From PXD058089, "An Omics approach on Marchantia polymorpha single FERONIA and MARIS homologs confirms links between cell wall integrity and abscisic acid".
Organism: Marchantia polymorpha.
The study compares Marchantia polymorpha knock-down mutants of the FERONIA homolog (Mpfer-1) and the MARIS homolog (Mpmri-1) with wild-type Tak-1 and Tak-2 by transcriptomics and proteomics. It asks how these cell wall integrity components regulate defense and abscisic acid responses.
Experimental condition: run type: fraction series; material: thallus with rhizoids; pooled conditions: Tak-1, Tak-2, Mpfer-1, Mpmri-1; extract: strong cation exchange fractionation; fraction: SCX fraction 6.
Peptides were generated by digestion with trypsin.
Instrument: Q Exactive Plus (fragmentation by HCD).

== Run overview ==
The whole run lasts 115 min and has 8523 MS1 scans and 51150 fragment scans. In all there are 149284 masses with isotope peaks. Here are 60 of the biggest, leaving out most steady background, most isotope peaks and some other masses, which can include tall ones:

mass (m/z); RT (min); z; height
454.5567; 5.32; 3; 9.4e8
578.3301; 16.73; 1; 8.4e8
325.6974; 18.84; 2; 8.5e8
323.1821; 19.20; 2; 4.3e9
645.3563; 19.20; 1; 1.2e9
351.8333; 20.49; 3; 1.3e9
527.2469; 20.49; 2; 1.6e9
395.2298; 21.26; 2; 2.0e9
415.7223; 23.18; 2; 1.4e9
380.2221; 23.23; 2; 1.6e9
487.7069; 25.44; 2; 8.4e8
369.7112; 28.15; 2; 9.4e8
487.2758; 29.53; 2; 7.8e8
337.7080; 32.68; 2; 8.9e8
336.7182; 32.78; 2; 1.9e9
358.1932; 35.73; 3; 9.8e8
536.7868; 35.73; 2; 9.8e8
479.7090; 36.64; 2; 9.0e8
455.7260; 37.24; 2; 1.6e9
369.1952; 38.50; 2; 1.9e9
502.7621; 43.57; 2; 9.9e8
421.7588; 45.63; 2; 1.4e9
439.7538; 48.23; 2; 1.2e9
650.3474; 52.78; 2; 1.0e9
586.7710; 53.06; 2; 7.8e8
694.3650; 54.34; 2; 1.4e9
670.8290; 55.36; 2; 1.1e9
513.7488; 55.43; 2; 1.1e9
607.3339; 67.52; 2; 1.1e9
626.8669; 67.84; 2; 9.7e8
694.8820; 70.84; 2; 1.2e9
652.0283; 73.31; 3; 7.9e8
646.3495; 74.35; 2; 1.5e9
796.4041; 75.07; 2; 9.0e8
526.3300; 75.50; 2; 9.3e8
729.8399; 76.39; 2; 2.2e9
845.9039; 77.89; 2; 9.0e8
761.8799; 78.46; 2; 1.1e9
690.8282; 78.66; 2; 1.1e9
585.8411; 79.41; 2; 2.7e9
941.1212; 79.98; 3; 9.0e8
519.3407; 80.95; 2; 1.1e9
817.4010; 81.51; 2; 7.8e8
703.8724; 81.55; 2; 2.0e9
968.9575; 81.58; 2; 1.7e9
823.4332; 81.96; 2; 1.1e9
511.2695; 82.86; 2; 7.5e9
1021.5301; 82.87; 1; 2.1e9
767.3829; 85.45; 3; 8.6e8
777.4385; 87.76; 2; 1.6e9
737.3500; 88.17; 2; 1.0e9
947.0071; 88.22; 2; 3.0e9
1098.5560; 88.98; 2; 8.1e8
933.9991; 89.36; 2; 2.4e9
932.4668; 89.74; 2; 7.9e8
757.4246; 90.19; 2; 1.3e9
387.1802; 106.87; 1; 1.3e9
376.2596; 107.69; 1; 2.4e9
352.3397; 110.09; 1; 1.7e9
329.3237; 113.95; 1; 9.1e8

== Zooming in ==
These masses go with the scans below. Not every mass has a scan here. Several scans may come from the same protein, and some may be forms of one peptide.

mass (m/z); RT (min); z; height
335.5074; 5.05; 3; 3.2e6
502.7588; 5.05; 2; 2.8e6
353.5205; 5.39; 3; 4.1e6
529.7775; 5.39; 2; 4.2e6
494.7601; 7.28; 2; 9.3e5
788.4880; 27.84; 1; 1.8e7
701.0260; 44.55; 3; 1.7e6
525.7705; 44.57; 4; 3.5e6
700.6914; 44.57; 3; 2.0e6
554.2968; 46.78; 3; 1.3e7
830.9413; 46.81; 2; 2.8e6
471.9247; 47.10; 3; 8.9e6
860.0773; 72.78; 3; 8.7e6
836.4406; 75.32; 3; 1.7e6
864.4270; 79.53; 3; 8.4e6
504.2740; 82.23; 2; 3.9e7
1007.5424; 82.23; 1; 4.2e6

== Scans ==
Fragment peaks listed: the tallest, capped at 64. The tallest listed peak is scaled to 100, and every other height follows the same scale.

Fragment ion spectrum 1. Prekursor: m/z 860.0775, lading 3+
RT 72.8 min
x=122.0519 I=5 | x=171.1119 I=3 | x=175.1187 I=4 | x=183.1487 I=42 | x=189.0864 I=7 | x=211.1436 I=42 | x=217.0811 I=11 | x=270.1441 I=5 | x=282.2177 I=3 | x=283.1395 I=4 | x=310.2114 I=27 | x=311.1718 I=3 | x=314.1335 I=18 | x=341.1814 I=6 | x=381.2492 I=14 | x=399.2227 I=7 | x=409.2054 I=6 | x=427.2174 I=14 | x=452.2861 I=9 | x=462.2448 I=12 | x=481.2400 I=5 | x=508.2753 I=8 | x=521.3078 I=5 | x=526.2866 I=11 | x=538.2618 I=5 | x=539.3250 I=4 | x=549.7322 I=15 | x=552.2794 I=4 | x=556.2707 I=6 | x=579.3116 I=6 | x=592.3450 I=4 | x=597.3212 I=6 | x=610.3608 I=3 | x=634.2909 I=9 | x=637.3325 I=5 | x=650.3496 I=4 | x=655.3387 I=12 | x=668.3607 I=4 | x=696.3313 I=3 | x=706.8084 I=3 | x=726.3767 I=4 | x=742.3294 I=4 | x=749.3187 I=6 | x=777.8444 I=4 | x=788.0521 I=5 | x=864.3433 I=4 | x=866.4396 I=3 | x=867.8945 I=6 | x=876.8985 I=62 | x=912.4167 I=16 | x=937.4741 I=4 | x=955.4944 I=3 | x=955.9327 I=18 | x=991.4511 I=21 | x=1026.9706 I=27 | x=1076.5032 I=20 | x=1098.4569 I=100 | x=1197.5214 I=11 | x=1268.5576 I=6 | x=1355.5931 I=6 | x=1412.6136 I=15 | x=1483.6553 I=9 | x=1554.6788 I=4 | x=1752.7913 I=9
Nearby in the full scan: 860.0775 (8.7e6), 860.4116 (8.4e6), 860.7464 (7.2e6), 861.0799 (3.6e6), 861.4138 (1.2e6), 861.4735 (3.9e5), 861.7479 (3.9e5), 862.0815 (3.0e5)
Peak labels: y1 +R at 175.12; y3 +TW at 462.24; y5 +GD at 634.29; y6 +D at 749.32; y7 +D at 864.34; y9 +PH at 1098.46; y9^2 at 549.73; y10 +V at 1197.52; y11 +A at 1268.56; y12 +S at 1355.59; y13 +G at 1412.61; y13^2 at 706.81; y14 +A at 1483.66; y14^2 at 742.33; y15 +A at 1554.68; y15^2 at 777.84; y17 +PT at 1752.79; y17^2 at 876.90; y18^2 +A at 912.42; y19^2 +S at 955.93; y20^2 +A at 991.45; y21^2 +A at 1026.97; y22^2 +V at 1076.50; y24^3 +PI at 788.05; b2 +SE at 217.08; b3 +P at 314.13; b4 +I at 427.22; b5 +V at 526.29; b6 +A at 597.32; b7 +A at 668.36; y17-18^2 at 867.89; b4-18 at 409.21; b5-18 at 508.28; b6-18 at 579.31; b7-18 at 650.35; a2 at 189.09; a4 at 399.22; int VA at 171.11; int PI-28 at 183.15; int PI at 211.14; int APT at 270.14; int PIV at 310.21; int APTA at 341.18; int PIVA at 381.25; int PIVAA at 452.29
Top candidate: SEPIVAASAPTAAGSAVPHDDGDTWR (firm, 99%)

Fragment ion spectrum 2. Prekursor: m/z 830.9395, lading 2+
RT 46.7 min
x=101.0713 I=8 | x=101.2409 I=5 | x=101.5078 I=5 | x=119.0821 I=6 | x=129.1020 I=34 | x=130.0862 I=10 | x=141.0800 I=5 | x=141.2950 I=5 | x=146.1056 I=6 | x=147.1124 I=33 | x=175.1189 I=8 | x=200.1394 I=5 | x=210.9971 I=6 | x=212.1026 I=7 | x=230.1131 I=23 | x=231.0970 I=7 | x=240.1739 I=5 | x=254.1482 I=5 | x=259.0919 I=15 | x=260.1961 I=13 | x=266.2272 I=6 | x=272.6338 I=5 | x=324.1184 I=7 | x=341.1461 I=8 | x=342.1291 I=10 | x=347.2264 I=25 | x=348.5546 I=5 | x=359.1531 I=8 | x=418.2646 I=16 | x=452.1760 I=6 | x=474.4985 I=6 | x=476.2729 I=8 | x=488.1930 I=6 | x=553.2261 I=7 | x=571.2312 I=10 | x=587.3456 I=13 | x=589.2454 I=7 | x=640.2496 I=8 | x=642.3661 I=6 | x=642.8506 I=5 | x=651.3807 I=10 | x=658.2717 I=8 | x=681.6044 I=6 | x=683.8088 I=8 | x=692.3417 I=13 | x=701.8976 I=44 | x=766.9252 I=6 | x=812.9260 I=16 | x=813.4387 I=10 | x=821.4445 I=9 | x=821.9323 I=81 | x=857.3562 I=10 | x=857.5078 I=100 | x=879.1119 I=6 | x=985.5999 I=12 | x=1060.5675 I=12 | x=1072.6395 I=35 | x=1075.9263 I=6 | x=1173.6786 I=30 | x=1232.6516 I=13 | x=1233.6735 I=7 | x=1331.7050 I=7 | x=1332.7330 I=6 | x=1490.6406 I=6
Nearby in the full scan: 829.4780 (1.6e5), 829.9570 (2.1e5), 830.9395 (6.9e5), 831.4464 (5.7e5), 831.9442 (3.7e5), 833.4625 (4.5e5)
Peak labels: y1 +K at 147.11; y2 +L at 260.20; y3 +S at 347.23; y4 +A at 418.26; y9 at 857.51; y10 +K at 985.60; y11 +S at 1072.64; y12 +T at 1173.68; y12^2 at 587.35; y14^2 +TQ at 701.90; b2 +EE at 259.09; b4 +TQ at 488.19; b5 +T at 589.25; y1-18 at 129.10; y1-17 at 130.09; y13-18^2 at 642.37; b3-18 at 342.13; b5-18 at 571.23; b6-18 at 658.27; b14-18^2 at 692.34; a2 at 231.10; parent-18^2 at 821.93; int TQ-18 at 212.10; int TQ at 230.11; int ETQ-18 at 341.15; int ETQ at 359.15; Q immonium at 101.07
Top candidate: EETQTSKPSAALASLK (firm, 99%)

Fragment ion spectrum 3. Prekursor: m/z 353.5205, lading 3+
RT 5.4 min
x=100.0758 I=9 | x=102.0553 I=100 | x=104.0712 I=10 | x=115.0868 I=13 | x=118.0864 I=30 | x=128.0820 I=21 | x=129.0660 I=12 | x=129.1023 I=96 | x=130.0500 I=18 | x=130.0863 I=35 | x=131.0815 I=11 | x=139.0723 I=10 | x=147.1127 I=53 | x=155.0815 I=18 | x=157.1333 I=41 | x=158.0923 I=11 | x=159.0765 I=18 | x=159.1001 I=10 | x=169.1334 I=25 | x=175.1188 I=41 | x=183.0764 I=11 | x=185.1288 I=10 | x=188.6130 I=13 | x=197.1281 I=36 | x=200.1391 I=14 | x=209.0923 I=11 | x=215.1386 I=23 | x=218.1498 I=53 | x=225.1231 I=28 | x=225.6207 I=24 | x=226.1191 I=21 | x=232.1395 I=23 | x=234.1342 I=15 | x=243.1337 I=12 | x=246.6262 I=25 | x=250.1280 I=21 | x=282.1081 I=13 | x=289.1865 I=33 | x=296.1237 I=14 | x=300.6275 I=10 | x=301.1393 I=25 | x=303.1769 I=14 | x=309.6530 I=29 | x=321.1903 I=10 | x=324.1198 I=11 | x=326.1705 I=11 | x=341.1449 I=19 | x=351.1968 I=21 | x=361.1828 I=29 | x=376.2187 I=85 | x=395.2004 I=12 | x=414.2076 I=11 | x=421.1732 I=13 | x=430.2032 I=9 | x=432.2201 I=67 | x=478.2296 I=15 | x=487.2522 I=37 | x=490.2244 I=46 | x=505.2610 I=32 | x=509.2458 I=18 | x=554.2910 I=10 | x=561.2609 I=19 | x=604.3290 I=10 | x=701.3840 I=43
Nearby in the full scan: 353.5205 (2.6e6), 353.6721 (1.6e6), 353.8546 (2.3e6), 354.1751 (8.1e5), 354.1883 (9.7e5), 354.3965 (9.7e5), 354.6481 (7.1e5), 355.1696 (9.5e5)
Peak labels: y1 +K at 147.11; y2 +A at 218.15; y3 +A at 289.19; y4 +S at 376.22; y4^2 at 188.61; y5 +E at 505.26; y6 +V at 604.33; y7 +P at 701.38; y7^2 at 351.20; b5 at 554.29; y1-18 at 129.10; y1-17 at 130.09; y2-18 at 200.14; y5-18 at 487.25; b3-17 at 341.14; int PVE at 326.17; E immonium at 102.06
Top candidate: NDKPVESAAK (firm, 99%)

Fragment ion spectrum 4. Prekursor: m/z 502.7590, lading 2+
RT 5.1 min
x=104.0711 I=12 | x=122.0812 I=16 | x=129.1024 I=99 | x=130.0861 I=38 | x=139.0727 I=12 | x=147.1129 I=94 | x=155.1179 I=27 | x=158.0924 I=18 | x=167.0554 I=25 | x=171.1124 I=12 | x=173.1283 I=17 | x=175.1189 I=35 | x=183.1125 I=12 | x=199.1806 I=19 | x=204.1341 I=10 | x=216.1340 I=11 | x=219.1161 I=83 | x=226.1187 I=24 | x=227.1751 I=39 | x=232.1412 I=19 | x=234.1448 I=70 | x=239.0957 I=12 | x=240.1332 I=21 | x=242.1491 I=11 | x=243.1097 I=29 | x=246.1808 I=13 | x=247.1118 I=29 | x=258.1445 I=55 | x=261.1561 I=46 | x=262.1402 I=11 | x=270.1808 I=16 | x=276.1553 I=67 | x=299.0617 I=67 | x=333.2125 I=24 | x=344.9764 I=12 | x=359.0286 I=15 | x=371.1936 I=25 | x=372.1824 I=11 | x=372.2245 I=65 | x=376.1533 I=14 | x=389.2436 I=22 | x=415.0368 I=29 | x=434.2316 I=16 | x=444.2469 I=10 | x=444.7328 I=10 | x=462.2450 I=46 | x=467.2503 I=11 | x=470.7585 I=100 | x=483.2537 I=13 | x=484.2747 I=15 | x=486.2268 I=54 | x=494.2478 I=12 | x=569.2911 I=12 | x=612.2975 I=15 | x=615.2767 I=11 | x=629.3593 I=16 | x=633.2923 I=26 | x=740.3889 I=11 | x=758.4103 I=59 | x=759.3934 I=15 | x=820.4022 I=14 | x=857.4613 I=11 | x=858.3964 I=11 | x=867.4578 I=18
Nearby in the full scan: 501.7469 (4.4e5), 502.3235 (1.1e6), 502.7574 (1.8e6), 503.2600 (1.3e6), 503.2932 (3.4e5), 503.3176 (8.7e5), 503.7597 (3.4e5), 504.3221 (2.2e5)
Peak labels: y1 +K at 147.11; y3 +PQ at 372.22; y5 +KE at 629.36; y6 +E at 758.41; y7 +V at 857.46; b2 +M[+15.9949]V at 247.11; b3 +E at 376.15; b5 +KE at 633.29; b7 +PQ at 858.40; y1-18 at 129.10; y1-17 at 130.09; y2-17 at 258.14; y4-18 at 483.25; y6-18 at 740.39; y6-17^2 at 371.19; b2-64 at 183.11; b5-64 at 569.29; b5-18 at 615.28; a2 at 219.12; parent-64^2 at 470.76; parent-17^2 at 494.25
Top candidate: M[+15.9949]VEKEPQK (firm, 99%)

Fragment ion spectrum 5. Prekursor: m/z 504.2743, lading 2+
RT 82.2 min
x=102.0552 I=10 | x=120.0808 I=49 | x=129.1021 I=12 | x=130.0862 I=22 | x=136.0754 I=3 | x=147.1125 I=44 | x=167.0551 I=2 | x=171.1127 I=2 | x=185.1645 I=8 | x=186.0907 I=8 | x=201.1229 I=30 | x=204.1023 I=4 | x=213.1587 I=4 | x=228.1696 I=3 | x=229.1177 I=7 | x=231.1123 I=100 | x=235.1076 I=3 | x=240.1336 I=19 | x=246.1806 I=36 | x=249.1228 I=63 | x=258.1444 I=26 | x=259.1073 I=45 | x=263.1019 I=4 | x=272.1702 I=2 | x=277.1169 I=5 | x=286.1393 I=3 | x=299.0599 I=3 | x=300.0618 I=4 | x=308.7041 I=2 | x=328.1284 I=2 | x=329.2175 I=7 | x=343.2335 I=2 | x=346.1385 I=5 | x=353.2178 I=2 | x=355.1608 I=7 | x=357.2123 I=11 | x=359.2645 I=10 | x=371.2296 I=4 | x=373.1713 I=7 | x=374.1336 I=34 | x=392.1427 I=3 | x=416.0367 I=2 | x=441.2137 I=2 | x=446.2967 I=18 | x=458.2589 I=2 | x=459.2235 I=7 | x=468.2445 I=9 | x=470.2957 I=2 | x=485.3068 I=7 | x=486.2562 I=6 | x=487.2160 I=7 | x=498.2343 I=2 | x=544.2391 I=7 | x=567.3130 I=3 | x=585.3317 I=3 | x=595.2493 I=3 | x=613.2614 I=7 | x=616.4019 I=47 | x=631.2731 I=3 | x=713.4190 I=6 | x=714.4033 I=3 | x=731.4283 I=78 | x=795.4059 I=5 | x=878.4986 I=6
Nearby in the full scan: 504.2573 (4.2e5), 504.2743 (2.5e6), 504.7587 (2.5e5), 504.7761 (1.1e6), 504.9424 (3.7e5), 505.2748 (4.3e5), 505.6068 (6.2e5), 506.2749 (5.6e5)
Peak labels: y1 +K at 147.11; y2 +V at 246.18; y3 +L at 359.26; y4 +S at 446.30; y6 +LG at 616.40; y6^2 at 308.70; y7 +D at 731.43; y8 +F at 878.50; b2 +EF at 277.12; b3 +D at 392.14; y1-18 at 129.10; y1-17 at 130.09; y2-18 at 228.17; y5-18 at 485.31; y7-18 at 713.42; y7-17 at 714.40; y7-18^2 at 357.21; b2-18 at 259.11; b3-18 at 374.13; b4-18 at 487.22; b5-18 at 544.24; b6-18 at 631.27; a1 at 102.06; a2 at 249.12; int LG at 171.11; int LV-28 at 185.16; int SL at 201.12; int LV at 213.16; int DL at 229.12; int FD-28 at 235.11; int LGS-18 at 240.13; int LGS at 258.14; int FD at 263.10; int DLG at 286.14; int LGSL at 371.23; int DLGS at 373.17; F immonium at 120.08
Top candidate: EFDLGSLVK (firm, 99%)

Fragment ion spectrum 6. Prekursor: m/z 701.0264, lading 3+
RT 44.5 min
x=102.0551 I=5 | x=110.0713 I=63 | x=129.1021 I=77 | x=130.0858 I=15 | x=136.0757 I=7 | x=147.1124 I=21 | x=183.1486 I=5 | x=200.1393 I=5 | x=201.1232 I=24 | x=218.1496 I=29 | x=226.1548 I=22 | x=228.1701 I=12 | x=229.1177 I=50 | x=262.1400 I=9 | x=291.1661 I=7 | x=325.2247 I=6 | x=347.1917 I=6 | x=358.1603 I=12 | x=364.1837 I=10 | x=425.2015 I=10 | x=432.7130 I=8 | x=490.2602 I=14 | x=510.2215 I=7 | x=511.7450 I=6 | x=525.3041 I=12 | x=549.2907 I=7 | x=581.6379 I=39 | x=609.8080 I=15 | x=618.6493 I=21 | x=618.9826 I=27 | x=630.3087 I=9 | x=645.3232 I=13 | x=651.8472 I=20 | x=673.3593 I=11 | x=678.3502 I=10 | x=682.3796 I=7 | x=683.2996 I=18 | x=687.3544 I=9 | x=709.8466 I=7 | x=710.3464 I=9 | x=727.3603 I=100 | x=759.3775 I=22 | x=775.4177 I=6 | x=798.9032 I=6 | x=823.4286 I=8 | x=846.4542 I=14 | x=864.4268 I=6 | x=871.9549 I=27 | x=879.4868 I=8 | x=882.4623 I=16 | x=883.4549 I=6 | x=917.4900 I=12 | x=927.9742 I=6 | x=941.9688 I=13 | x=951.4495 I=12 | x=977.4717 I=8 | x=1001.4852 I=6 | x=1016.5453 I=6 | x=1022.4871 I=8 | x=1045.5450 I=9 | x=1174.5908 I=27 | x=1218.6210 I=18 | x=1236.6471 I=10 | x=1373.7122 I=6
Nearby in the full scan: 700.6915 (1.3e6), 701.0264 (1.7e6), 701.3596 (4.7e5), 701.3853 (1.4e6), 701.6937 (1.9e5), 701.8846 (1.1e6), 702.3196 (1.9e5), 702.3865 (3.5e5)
Peak labels: y1 +K at 147.11; y2 +A at 218.15; y3 +E at 347.19; y6 +GPE at 630.31; y7 +P at 727.36; y7^2 at 364.18; y8 +H at 864.43; y8^2 at 432.71; y9 +S at 951.45; y10 +A at 1022.49; y10^2 at 511.75; y12^2 +PV at 609.81; y13^2 +A at 645.32; y14^2 +E at 709.85; y15^2 +V at 759.38; y16^2 +K at 823.43; y17^2 +P at 871.95; y17^3 at 581.64; b2 +VE at 229.12; b3 +E at 358.16; b6 +PKV at 682.38; b8 +EA at 882.46; b9^2 +P at 490.26; b12 +VAS at 1236.65; b13 +H at 1373.71; b13^2 at 687.35; b18^2 at 941.97; b19^2 +A at 977.47; y1-18 at 129.10; y1-17 at 130.09; y2-18 at 200.14; b13-18^2 at 678.35; a2 at 201.12; int PK at 226.15; int KV at 228.17; int PKV at 325.22; int PGPEE at 510.22; int PKVEA at 525.30; E immonium at 102.06; H immonium at 110.07; y14^2 iso1 at 710.35
Top candidate: VEEPKVEAPVASHPGPEEAK via the M+1 peak (firm, 99%)

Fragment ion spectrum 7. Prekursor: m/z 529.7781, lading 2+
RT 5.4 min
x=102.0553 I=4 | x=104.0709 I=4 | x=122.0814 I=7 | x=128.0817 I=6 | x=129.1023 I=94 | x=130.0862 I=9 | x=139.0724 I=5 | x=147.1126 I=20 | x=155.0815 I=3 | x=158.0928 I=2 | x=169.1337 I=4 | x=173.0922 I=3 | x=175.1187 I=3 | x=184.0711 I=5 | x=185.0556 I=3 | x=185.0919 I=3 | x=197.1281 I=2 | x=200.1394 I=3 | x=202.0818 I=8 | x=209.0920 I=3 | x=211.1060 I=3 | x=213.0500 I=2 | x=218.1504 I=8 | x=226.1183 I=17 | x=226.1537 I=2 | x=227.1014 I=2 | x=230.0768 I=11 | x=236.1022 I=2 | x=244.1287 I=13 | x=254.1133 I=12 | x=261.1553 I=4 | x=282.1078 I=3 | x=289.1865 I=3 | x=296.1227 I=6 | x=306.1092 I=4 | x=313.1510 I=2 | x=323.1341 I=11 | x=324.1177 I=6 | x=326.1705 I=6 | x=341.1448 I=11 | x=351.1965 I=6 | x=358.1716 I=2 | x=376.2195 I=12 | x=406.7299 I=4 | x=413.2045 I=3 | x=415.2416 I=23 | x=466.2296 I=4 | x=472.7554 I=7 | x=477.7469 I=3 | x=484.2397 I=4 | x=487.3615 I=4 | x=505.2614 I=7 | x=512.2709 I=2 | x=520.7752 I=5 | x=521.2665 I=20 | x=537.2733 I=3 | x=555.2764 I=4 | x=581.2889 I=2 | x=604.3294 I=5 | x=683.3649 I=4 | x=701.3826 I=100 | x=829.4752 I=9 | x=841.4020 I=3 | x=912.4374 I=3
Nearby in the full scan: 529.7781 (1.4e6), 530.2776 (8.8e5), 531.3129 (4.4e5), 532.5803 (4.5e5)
The same neutral mass as scan 3, in a different charge state and at about the same time. Shared peaks include that scan's y1, y2, y3, y4, y5, y6, y7 and y7^2.
Peak labels: y1 +K at 147.11; y2 +A at 218.15; y3 +A at 289.19; y4 +S at 376.22; y5 +E at 505.26; y6 +V at 604.33; y7 +P at 701.38; y7^2 at 351.20; y8 +K at 829.48; y8^2 at 415.24; y9^2 +D at 472.76; b2 +ND at 230.08; b3 +K at 358.17; b8 at 841.40; b9 +A at 912.44; y1-18 at 129.10; y1-17 at 130.09; y2-18 at 200.14; y5-18^2 at 244.13; y7-18 at 683.36; y8-17^2 at 406.73; b2-17 at 213.05; b3-17 at 341.14; a2 at 202.08; parent-18^2 at 520.78; parent-17^2 at 521.27; int PV-28 at 169.13; int PV at 197.13; int KP at 226.15; int PVE at 326.17; int PVES at 413.20; int PVESA at 484.24; int PVESAA at 555.28; E immonium at 102.06
Top candidate: NDKPVESAAK (firm, 99%)

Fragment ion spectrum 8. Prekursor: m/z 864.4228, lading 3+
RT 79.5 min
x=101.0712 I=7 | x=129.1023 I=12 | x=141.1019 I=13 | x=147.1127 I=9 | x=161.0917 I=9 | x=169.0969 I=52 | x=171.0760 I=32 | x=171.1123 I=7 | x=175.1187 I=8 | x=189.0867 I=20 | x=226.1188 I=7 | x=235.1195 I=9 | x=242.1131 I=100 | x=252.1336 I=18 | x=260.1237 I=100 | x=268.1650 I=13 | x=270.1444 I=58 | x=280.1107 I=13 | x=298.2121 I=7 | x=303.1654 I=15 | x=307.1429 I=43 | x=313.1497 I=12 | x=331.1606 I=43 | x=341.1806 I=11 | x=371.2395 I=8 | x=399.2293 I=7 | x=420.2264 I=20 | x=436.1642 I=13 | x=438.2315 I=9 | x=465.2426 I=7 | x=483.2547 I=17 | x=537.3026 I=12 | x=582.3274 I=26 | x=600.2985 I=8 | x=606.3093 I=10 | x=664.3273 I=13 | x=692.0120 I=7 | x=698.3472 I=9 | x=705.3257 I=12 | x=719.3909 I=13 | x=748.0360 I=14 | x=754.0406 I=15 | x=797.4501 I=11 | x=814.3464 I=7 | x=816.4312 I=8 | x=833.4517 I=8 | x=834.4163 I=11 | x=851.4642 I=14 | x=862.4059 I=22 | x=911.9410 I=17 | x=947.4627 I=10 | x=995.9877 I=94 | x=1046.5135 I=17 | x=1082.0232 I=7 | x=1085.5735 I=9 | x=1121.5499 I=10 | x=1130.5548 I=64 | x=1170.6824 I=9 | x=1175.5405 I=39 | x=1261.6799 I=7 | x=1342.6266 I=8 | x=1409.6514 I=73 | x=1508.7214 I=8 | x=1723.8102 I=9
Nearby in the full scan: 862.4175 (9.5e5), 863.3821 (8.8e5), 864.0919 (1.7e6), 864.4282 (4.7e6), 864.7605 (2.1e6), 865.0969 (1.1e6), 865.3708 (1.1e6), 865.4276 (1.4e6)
Peak labels: y1 +K at 147.11; y2 +C[+57.0215] at 307.14; y3 +I at 420.23; y4 +W at 606.31; y5 +I at 719.39; y6 +D at 834.42; y9 +PED at 1175.54; y11 +PH at 1409.65; y11^2 at 705.33; y12 +V at 1508.72; y15 +GSA at 1723.81; y15^2 at 862.41; y16^2 +V at 911.94; y17^2 +A at 947.46; y18^2 +P at 995.99; y19^2 +T at 1046.51; y20^2 +A at 1082.02; y21^2 +P at 1130.55; b2 +TS at 189.09; b3 +A at 260.12; b4 +A at 331.16; b7 +PAT at 600.30; y1-18 at 129.10; y21-18^2 at 1121.55; b2-18 at 171.08; b3-18 at 242.11; b4-18 at 313.15; a2 at 161.09; a4 at 303.17; int AP-28 at 141.10; int AP at 169.10; int AV at 171.11; int PH at 235.12; int PAT-18 at 252.13; int PAV at 268.17; int PAT at 270.14; int APAT at 341.18; int PATPA at 438.23; int PAVGSA at 483.25; int PATPAV at 537.30
Top candidate: TSAAPATPAVGSAVPHPEDDIWIC[+57.0215]K via the M+1 peak (firm, 99%)

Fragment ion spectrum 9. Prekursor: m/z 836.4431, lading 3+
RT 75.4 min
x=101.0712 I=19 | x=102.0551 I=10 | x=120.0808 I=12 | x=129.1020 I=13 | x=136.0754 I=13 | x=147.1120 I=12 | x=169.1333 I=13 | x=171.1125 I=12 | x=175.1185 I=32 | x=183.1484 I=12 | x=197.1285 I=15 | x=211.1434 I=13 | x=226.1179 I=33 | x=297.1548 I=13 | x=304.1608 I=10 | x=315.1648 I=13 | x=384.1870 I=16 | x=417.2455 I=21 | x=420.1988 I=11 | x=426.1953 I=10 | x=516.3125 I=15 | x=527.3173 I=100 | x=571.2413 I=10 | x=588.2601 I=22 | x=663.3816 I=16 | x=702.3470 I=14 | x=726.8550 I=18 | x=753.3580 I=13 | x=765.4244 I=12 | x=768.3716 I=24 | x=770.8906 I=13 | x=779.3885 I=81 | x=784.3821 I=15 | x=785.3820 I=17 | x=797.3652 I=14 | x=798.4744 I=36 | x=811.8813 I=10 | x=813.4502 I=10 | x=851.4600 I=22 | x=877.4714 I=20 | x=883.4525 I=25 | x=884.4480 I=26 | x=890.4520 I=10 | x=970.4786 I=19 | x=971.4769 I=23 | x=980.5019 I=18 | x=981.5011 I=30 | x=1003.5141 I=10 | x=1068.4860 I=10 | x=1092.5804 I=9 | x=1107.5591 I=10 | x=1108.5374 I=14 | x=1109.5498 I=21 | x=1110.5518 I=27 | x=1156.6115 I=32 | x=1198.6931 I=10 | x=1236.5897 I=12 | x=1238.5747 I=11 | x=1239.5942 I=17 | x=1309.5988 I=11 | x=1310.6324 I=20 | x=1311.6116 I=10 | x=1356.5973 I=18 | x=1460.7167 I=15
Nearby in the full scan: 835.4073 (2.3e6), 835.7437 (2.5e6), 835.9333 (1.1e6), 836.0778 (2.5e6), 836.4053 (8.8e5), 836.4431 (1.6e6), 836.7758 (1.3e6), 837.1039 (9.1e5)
Peak labels: y1 +K at 147.11; y5 at 527.32; y8 +GTI at 798.47; b2 +GL at 171.11; b11 at 1107.56; b14^2 +EDT at 726.86; y1-18 at 129.10; y16-18^2 at 770.89; b15-18^2 at 753.36; b16-17^2 at 797.37; E immonium at 102.06
Top candidate: GLEPPRVEASAEDTASVGTIPPVSK (fair, 65%)

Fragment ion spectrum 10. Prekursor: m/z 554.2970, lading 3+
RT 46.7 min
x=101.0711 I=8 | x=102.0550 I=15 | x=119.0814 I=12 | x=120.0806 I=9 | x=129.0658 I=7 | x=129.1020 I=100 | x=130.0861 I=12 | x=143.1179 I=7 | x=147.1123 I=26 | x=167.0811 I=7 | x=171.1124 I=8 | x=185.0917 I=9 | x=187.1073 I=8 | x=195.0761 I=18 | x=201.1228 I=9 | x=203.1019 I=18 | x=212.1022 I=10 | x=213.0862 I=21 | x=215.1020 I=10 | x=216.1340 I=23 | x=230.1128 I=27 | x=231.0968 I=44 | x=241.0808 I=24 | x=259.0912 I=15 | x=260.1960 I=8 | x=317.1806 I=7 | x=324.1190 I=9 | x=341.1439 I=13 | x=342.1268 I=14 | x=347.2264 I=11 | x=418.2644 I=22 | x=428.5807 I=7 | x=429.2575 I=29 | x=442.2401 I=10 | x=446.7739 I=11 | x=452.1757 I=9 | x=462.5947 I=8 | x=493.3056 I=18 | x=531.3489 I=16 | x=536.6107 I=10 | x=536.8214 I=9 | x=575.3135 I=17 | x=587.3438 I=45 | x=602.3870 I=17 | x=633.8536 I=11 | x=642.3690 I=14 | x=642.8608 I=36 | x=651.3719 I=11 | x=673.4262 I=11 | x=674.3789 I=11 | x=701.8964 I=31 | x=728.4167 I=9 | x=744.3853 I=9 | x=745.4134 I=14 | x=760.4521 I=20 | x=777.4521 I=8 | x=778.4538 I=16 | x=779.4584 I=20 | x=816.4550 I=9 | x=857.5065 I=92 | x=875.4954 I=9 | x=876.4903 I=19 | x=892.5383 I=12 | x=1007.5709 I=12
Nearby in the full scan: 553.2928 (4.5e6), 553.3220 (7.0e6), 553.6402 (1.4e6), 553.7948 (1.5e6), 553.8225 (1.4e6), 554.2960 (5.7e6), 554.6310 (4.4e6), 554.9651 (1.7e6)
The same neutral mass as scan 2, in a different charge state and at about the same time. The peaks in common include scan 2's b2, y1, y2, y3, y4, y9, y12^2 and y14^2.
Peak labels: y1 +K at 147.11; y2 +L at 260.20; y3 +S at 347.23; y4 +A at 418.26; y5 +L at 531.35; y6 +A at 602.39; y7 +A at 673.43; y8 +S at 760.45; y9 +P at 857.51; y9^2 at 429.26; y10^2 +K at 493.31; y11^2 +S at 536.82; y12^2 +T at 587.34; y13^2 +Q at 651.37; y14^2 +T at 701.90; b2 +EE at 259.09; y1-18 at 129.10; y1-17 at 130.09; y4-17^2 at 201.12; y13-18^2 at 642.37; y13-17^2 at 642.86; b2-18 at 241.08; b3-18 at 342.13; a1 at 102.06; a2 at 231.10; int PS-18 at 167.08; int PS at 185.09; int TQ-18 at 212.10; int SK at 216.13; int TQ at 230.11; int TSK at 317.18; Q immonium at 101.07
Top candidate: EETQTSKPSAALASLK (firm, 99%)
Probable co-eluting peptide: AKEVTASGVAAVTNAAAK, charge 3, m/z 553.64; its peaks: y6 at 575.31; y7 at 674.38; b8 at 744.39; y8 at 745.41; y9 at 816.46

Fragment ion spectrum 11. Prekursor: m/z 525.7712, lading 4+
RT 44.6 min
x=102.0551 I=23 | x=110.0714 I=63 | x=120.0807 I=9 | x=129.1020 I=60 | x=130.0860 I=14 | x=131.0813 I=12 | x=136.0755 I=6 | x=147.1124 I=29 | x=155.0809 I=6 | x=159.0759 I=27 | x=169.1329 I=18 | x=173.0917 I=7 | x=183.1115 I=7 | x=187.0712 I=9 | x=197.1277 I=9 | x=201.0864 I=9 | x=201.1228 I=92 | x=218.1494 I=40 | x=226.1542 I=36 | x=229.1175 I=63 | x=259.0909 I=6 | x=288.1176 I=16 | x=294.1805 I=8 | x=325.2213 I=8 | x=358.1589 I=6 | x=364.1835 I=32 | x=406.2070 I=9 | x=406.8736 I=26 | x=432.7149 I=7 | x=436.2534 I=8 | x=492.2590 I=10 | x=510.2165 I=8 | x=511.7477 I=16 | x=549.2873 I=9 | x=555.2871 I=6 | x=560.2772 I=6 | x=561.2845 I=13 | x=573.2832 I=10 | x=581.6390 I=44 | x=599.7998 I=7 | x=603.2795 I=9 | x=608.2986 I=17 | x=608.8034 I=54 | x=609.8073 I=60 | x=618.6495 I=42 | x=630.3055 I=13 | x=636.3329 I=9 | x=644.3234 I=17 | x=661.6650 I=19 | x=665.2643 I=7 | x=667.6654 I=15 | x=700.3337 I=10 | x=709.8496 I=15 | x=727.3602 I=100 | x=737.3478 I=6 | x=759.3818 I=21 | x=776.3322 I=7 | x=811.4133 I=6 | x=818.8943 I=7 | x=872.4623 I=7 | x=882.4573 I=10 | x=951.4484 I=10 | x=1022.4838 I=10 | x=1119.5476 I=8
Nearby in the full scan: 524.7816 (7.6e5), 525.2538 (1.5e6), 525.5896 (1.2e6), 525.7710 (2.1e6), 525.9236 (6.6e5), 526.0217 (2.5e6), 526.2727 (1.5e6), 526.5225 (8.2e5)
Peak labels: y1 +K at 147.11; y2 +A at 218.15; y5 +PEE at 573.28; y6 +G at 630.31; y7 +P at 727.36; y7^2 at 364.18; y8^2 +H at 432.71; y9 +S at 951.45; y10 +A at 1022.48; y10^2 at 511.75; y11^2 +V at 561.28; y12^2 +P at 609.81; y12^3 at 406.87; y14^2 +EA at 709.85; y15^2 +V at 759.38; y16^3 +K at 549.29; y17^3 +P at 581.64; y19^3 +EE at 667.67; b2 +VE at 229.12; b3 +E at 358.16; b7 at 811.41; b7^2 at 406.21; b8 +A at 882.46; y1-18 at 129.10; y1-17 at 130.09; a2 at 201.12; int AS-28 at 131.08; int PG at 155.08; int AS at 159.08; int PV-28 at 169.13; int EA-28 at 173.09; int PV at 197.13; int EA at 201.09; int PK at 226.15; int EE at 259.09; int PKV at 325.22; int PGPEE at 510.22; E immonium at 102.06; H immonium at 110.07
Top candidate: VEEPKVEAPVASHPGPEEAK (firm, 99%)

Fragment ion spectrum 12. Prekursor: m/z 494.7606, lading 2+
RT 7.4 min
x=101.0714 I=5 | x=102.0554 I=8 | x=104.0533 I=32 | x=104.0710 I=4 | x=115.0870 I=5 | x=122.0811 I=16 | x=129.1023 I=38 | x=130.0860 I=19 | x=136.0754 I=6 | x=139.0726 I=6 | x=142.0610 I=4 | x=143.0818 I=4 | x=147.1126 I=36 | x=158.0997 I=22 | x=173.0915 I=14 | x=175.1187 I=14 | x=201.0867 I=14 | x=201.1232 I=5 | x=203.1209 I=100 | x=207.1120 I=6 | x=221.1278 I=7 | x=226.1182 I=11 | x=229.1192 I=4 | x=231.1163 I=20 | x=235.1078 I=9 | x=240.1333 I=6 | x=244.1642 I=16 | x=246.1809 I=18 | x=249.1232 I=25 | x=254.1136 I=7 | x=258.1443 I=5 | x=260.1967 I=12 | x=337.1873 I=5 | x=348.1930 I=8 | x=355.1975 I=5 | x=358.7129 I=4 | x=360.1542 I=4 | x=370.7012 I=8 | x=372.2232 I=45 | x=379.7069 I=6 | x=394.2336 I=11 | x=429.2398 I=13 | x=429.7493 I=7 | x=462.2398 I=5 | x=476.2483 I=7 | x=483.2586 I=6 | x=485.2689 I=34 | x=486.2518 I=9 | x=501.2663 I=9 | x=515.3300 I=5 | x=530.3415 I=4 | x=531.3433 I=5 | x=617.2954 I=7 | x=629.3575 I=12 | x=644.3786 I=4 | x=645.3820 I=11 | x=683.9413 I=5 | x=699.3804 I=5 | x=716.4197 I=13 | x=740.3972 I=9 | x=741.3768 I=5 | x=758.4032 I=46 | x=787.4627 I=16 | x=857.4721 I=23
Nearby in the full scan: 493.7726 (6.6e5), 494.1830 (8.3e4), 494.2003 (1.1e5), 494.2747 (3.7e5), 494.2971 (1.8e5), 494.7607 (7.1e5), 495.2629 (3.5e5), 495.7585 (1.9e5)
Relative to scan 4, this peptide measures about 16.00 Da lighter. Recurring here: scan 4's y1, y3, y5, y6 and y7. Shifted by that mass: that scan's b2 to 231.12, b3 to 360.15, b5 to 617.30.
Peak labels: y1 +K at 147.11; y3 +PQ at 372.22; y4 +E at 501.27; y5 +K at 629.36; y6 +E at 758.40; y6^2 at 379.71; y7 +V at 857.47; y7^2 at 429.24; b2 +MV at 231.12; b3 +E at 360.15; b5 +KE at 617.30; y1-18 at 129.10; y1-17 at 130.09; y2-17 at 258.14; y3-17 at 355.20; y4-18 at 483.26; y6-18 at 740.40; y6-17 at 741.38; y6-18^2 at 370.70; a2 at 203.12; parent-17^2 at 486.25; int VE-28 at 201.12; int PQ at 226.12; int VE at 229.12; Q immonium at 101.07; E immonium at 102.06; M immonium at 104.05
Top candidate: MVEKEPQK (firm, 99%)

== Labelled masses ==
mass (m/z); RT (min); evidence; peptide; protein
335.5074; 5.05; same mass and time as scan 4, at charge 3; M[+15.9949]VEKEPQK; C2H2-type domain-containing protein (A0A176WS62)
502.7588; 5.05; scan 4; M[+15.9949]VEKEPQK; C2H2-type domain-containing protein (A0A176WS62)
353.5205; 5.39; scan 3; NDKPVESAAK; C2H2-type domain-containing protein (A0A176WS62)
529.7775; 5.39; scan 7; NDKPVESAAK; C2H2-type domain-containing protein (A0A176WS62)
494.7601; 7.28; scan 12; MVEKEPQK; C2H2-type domain-containing protein (A0A176WS62)
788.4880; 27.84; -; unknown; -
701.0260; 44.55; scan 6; VEEPKVEAPVASHPGPEEAK via the M+1 peak; C2H2-type domain-containing protein (A0A176WS62)
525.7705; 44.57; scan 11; VEEPKVEAPVASHPGPEEAK; C2H2-type domain-containing protein (A0A176WS62)
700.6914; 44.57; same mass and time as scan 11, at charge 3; VEEPKVEAPVASHPGPEEAK; C2H2-type domain-containing protein (A0A176WS62)
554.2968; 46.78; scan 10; EETQTSKPSAALASLK; C2H2-type domain-containing protein (A0A176WS62)
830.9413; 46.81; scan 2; EETQTSKPSAALASLK; C2H2-type domain-containing protein (A0A176WS62)
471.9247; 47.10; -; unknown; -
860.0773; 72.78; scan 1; SEPIVAASAPTAAGSAVPHDDGDTWR; C2H2-type domain-containing protein (A0A176WS62)
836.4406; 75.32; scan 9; GLEPPRVEASAEDTASVGTIPPVSK (uncertain); C2H2-type domain-containing protein (A0A176WS62), if the peptide is right
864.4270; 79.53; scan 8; TSAAPATPAVGSAVPHPEDDIWIC[+57.0215]K via the M+1 peak; C2H2-type domain-containing protein (A0A176WS62)
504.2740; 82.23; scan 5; EFDLGSLVK; C2H2-type domain-containing protein (A0A176WS62)
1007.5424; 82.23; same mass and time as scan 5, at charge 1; EFDLGSLVK; C2H2-type domain-containing protein (A0A176WS62)

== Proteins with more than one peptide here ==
- Scans 1, 2, 3, 4, 5, 6, 7, 8, 10, 11 and 12: 7 peptides of C2H2-type domain-containing protein (AXG93_93s1050, A0A176WS62). These scans cover residues 405-420, 774-798, 864-872, 921-930, 949-982 and 1073-1092 of its 1338 residues. Scan 9 may belong here too.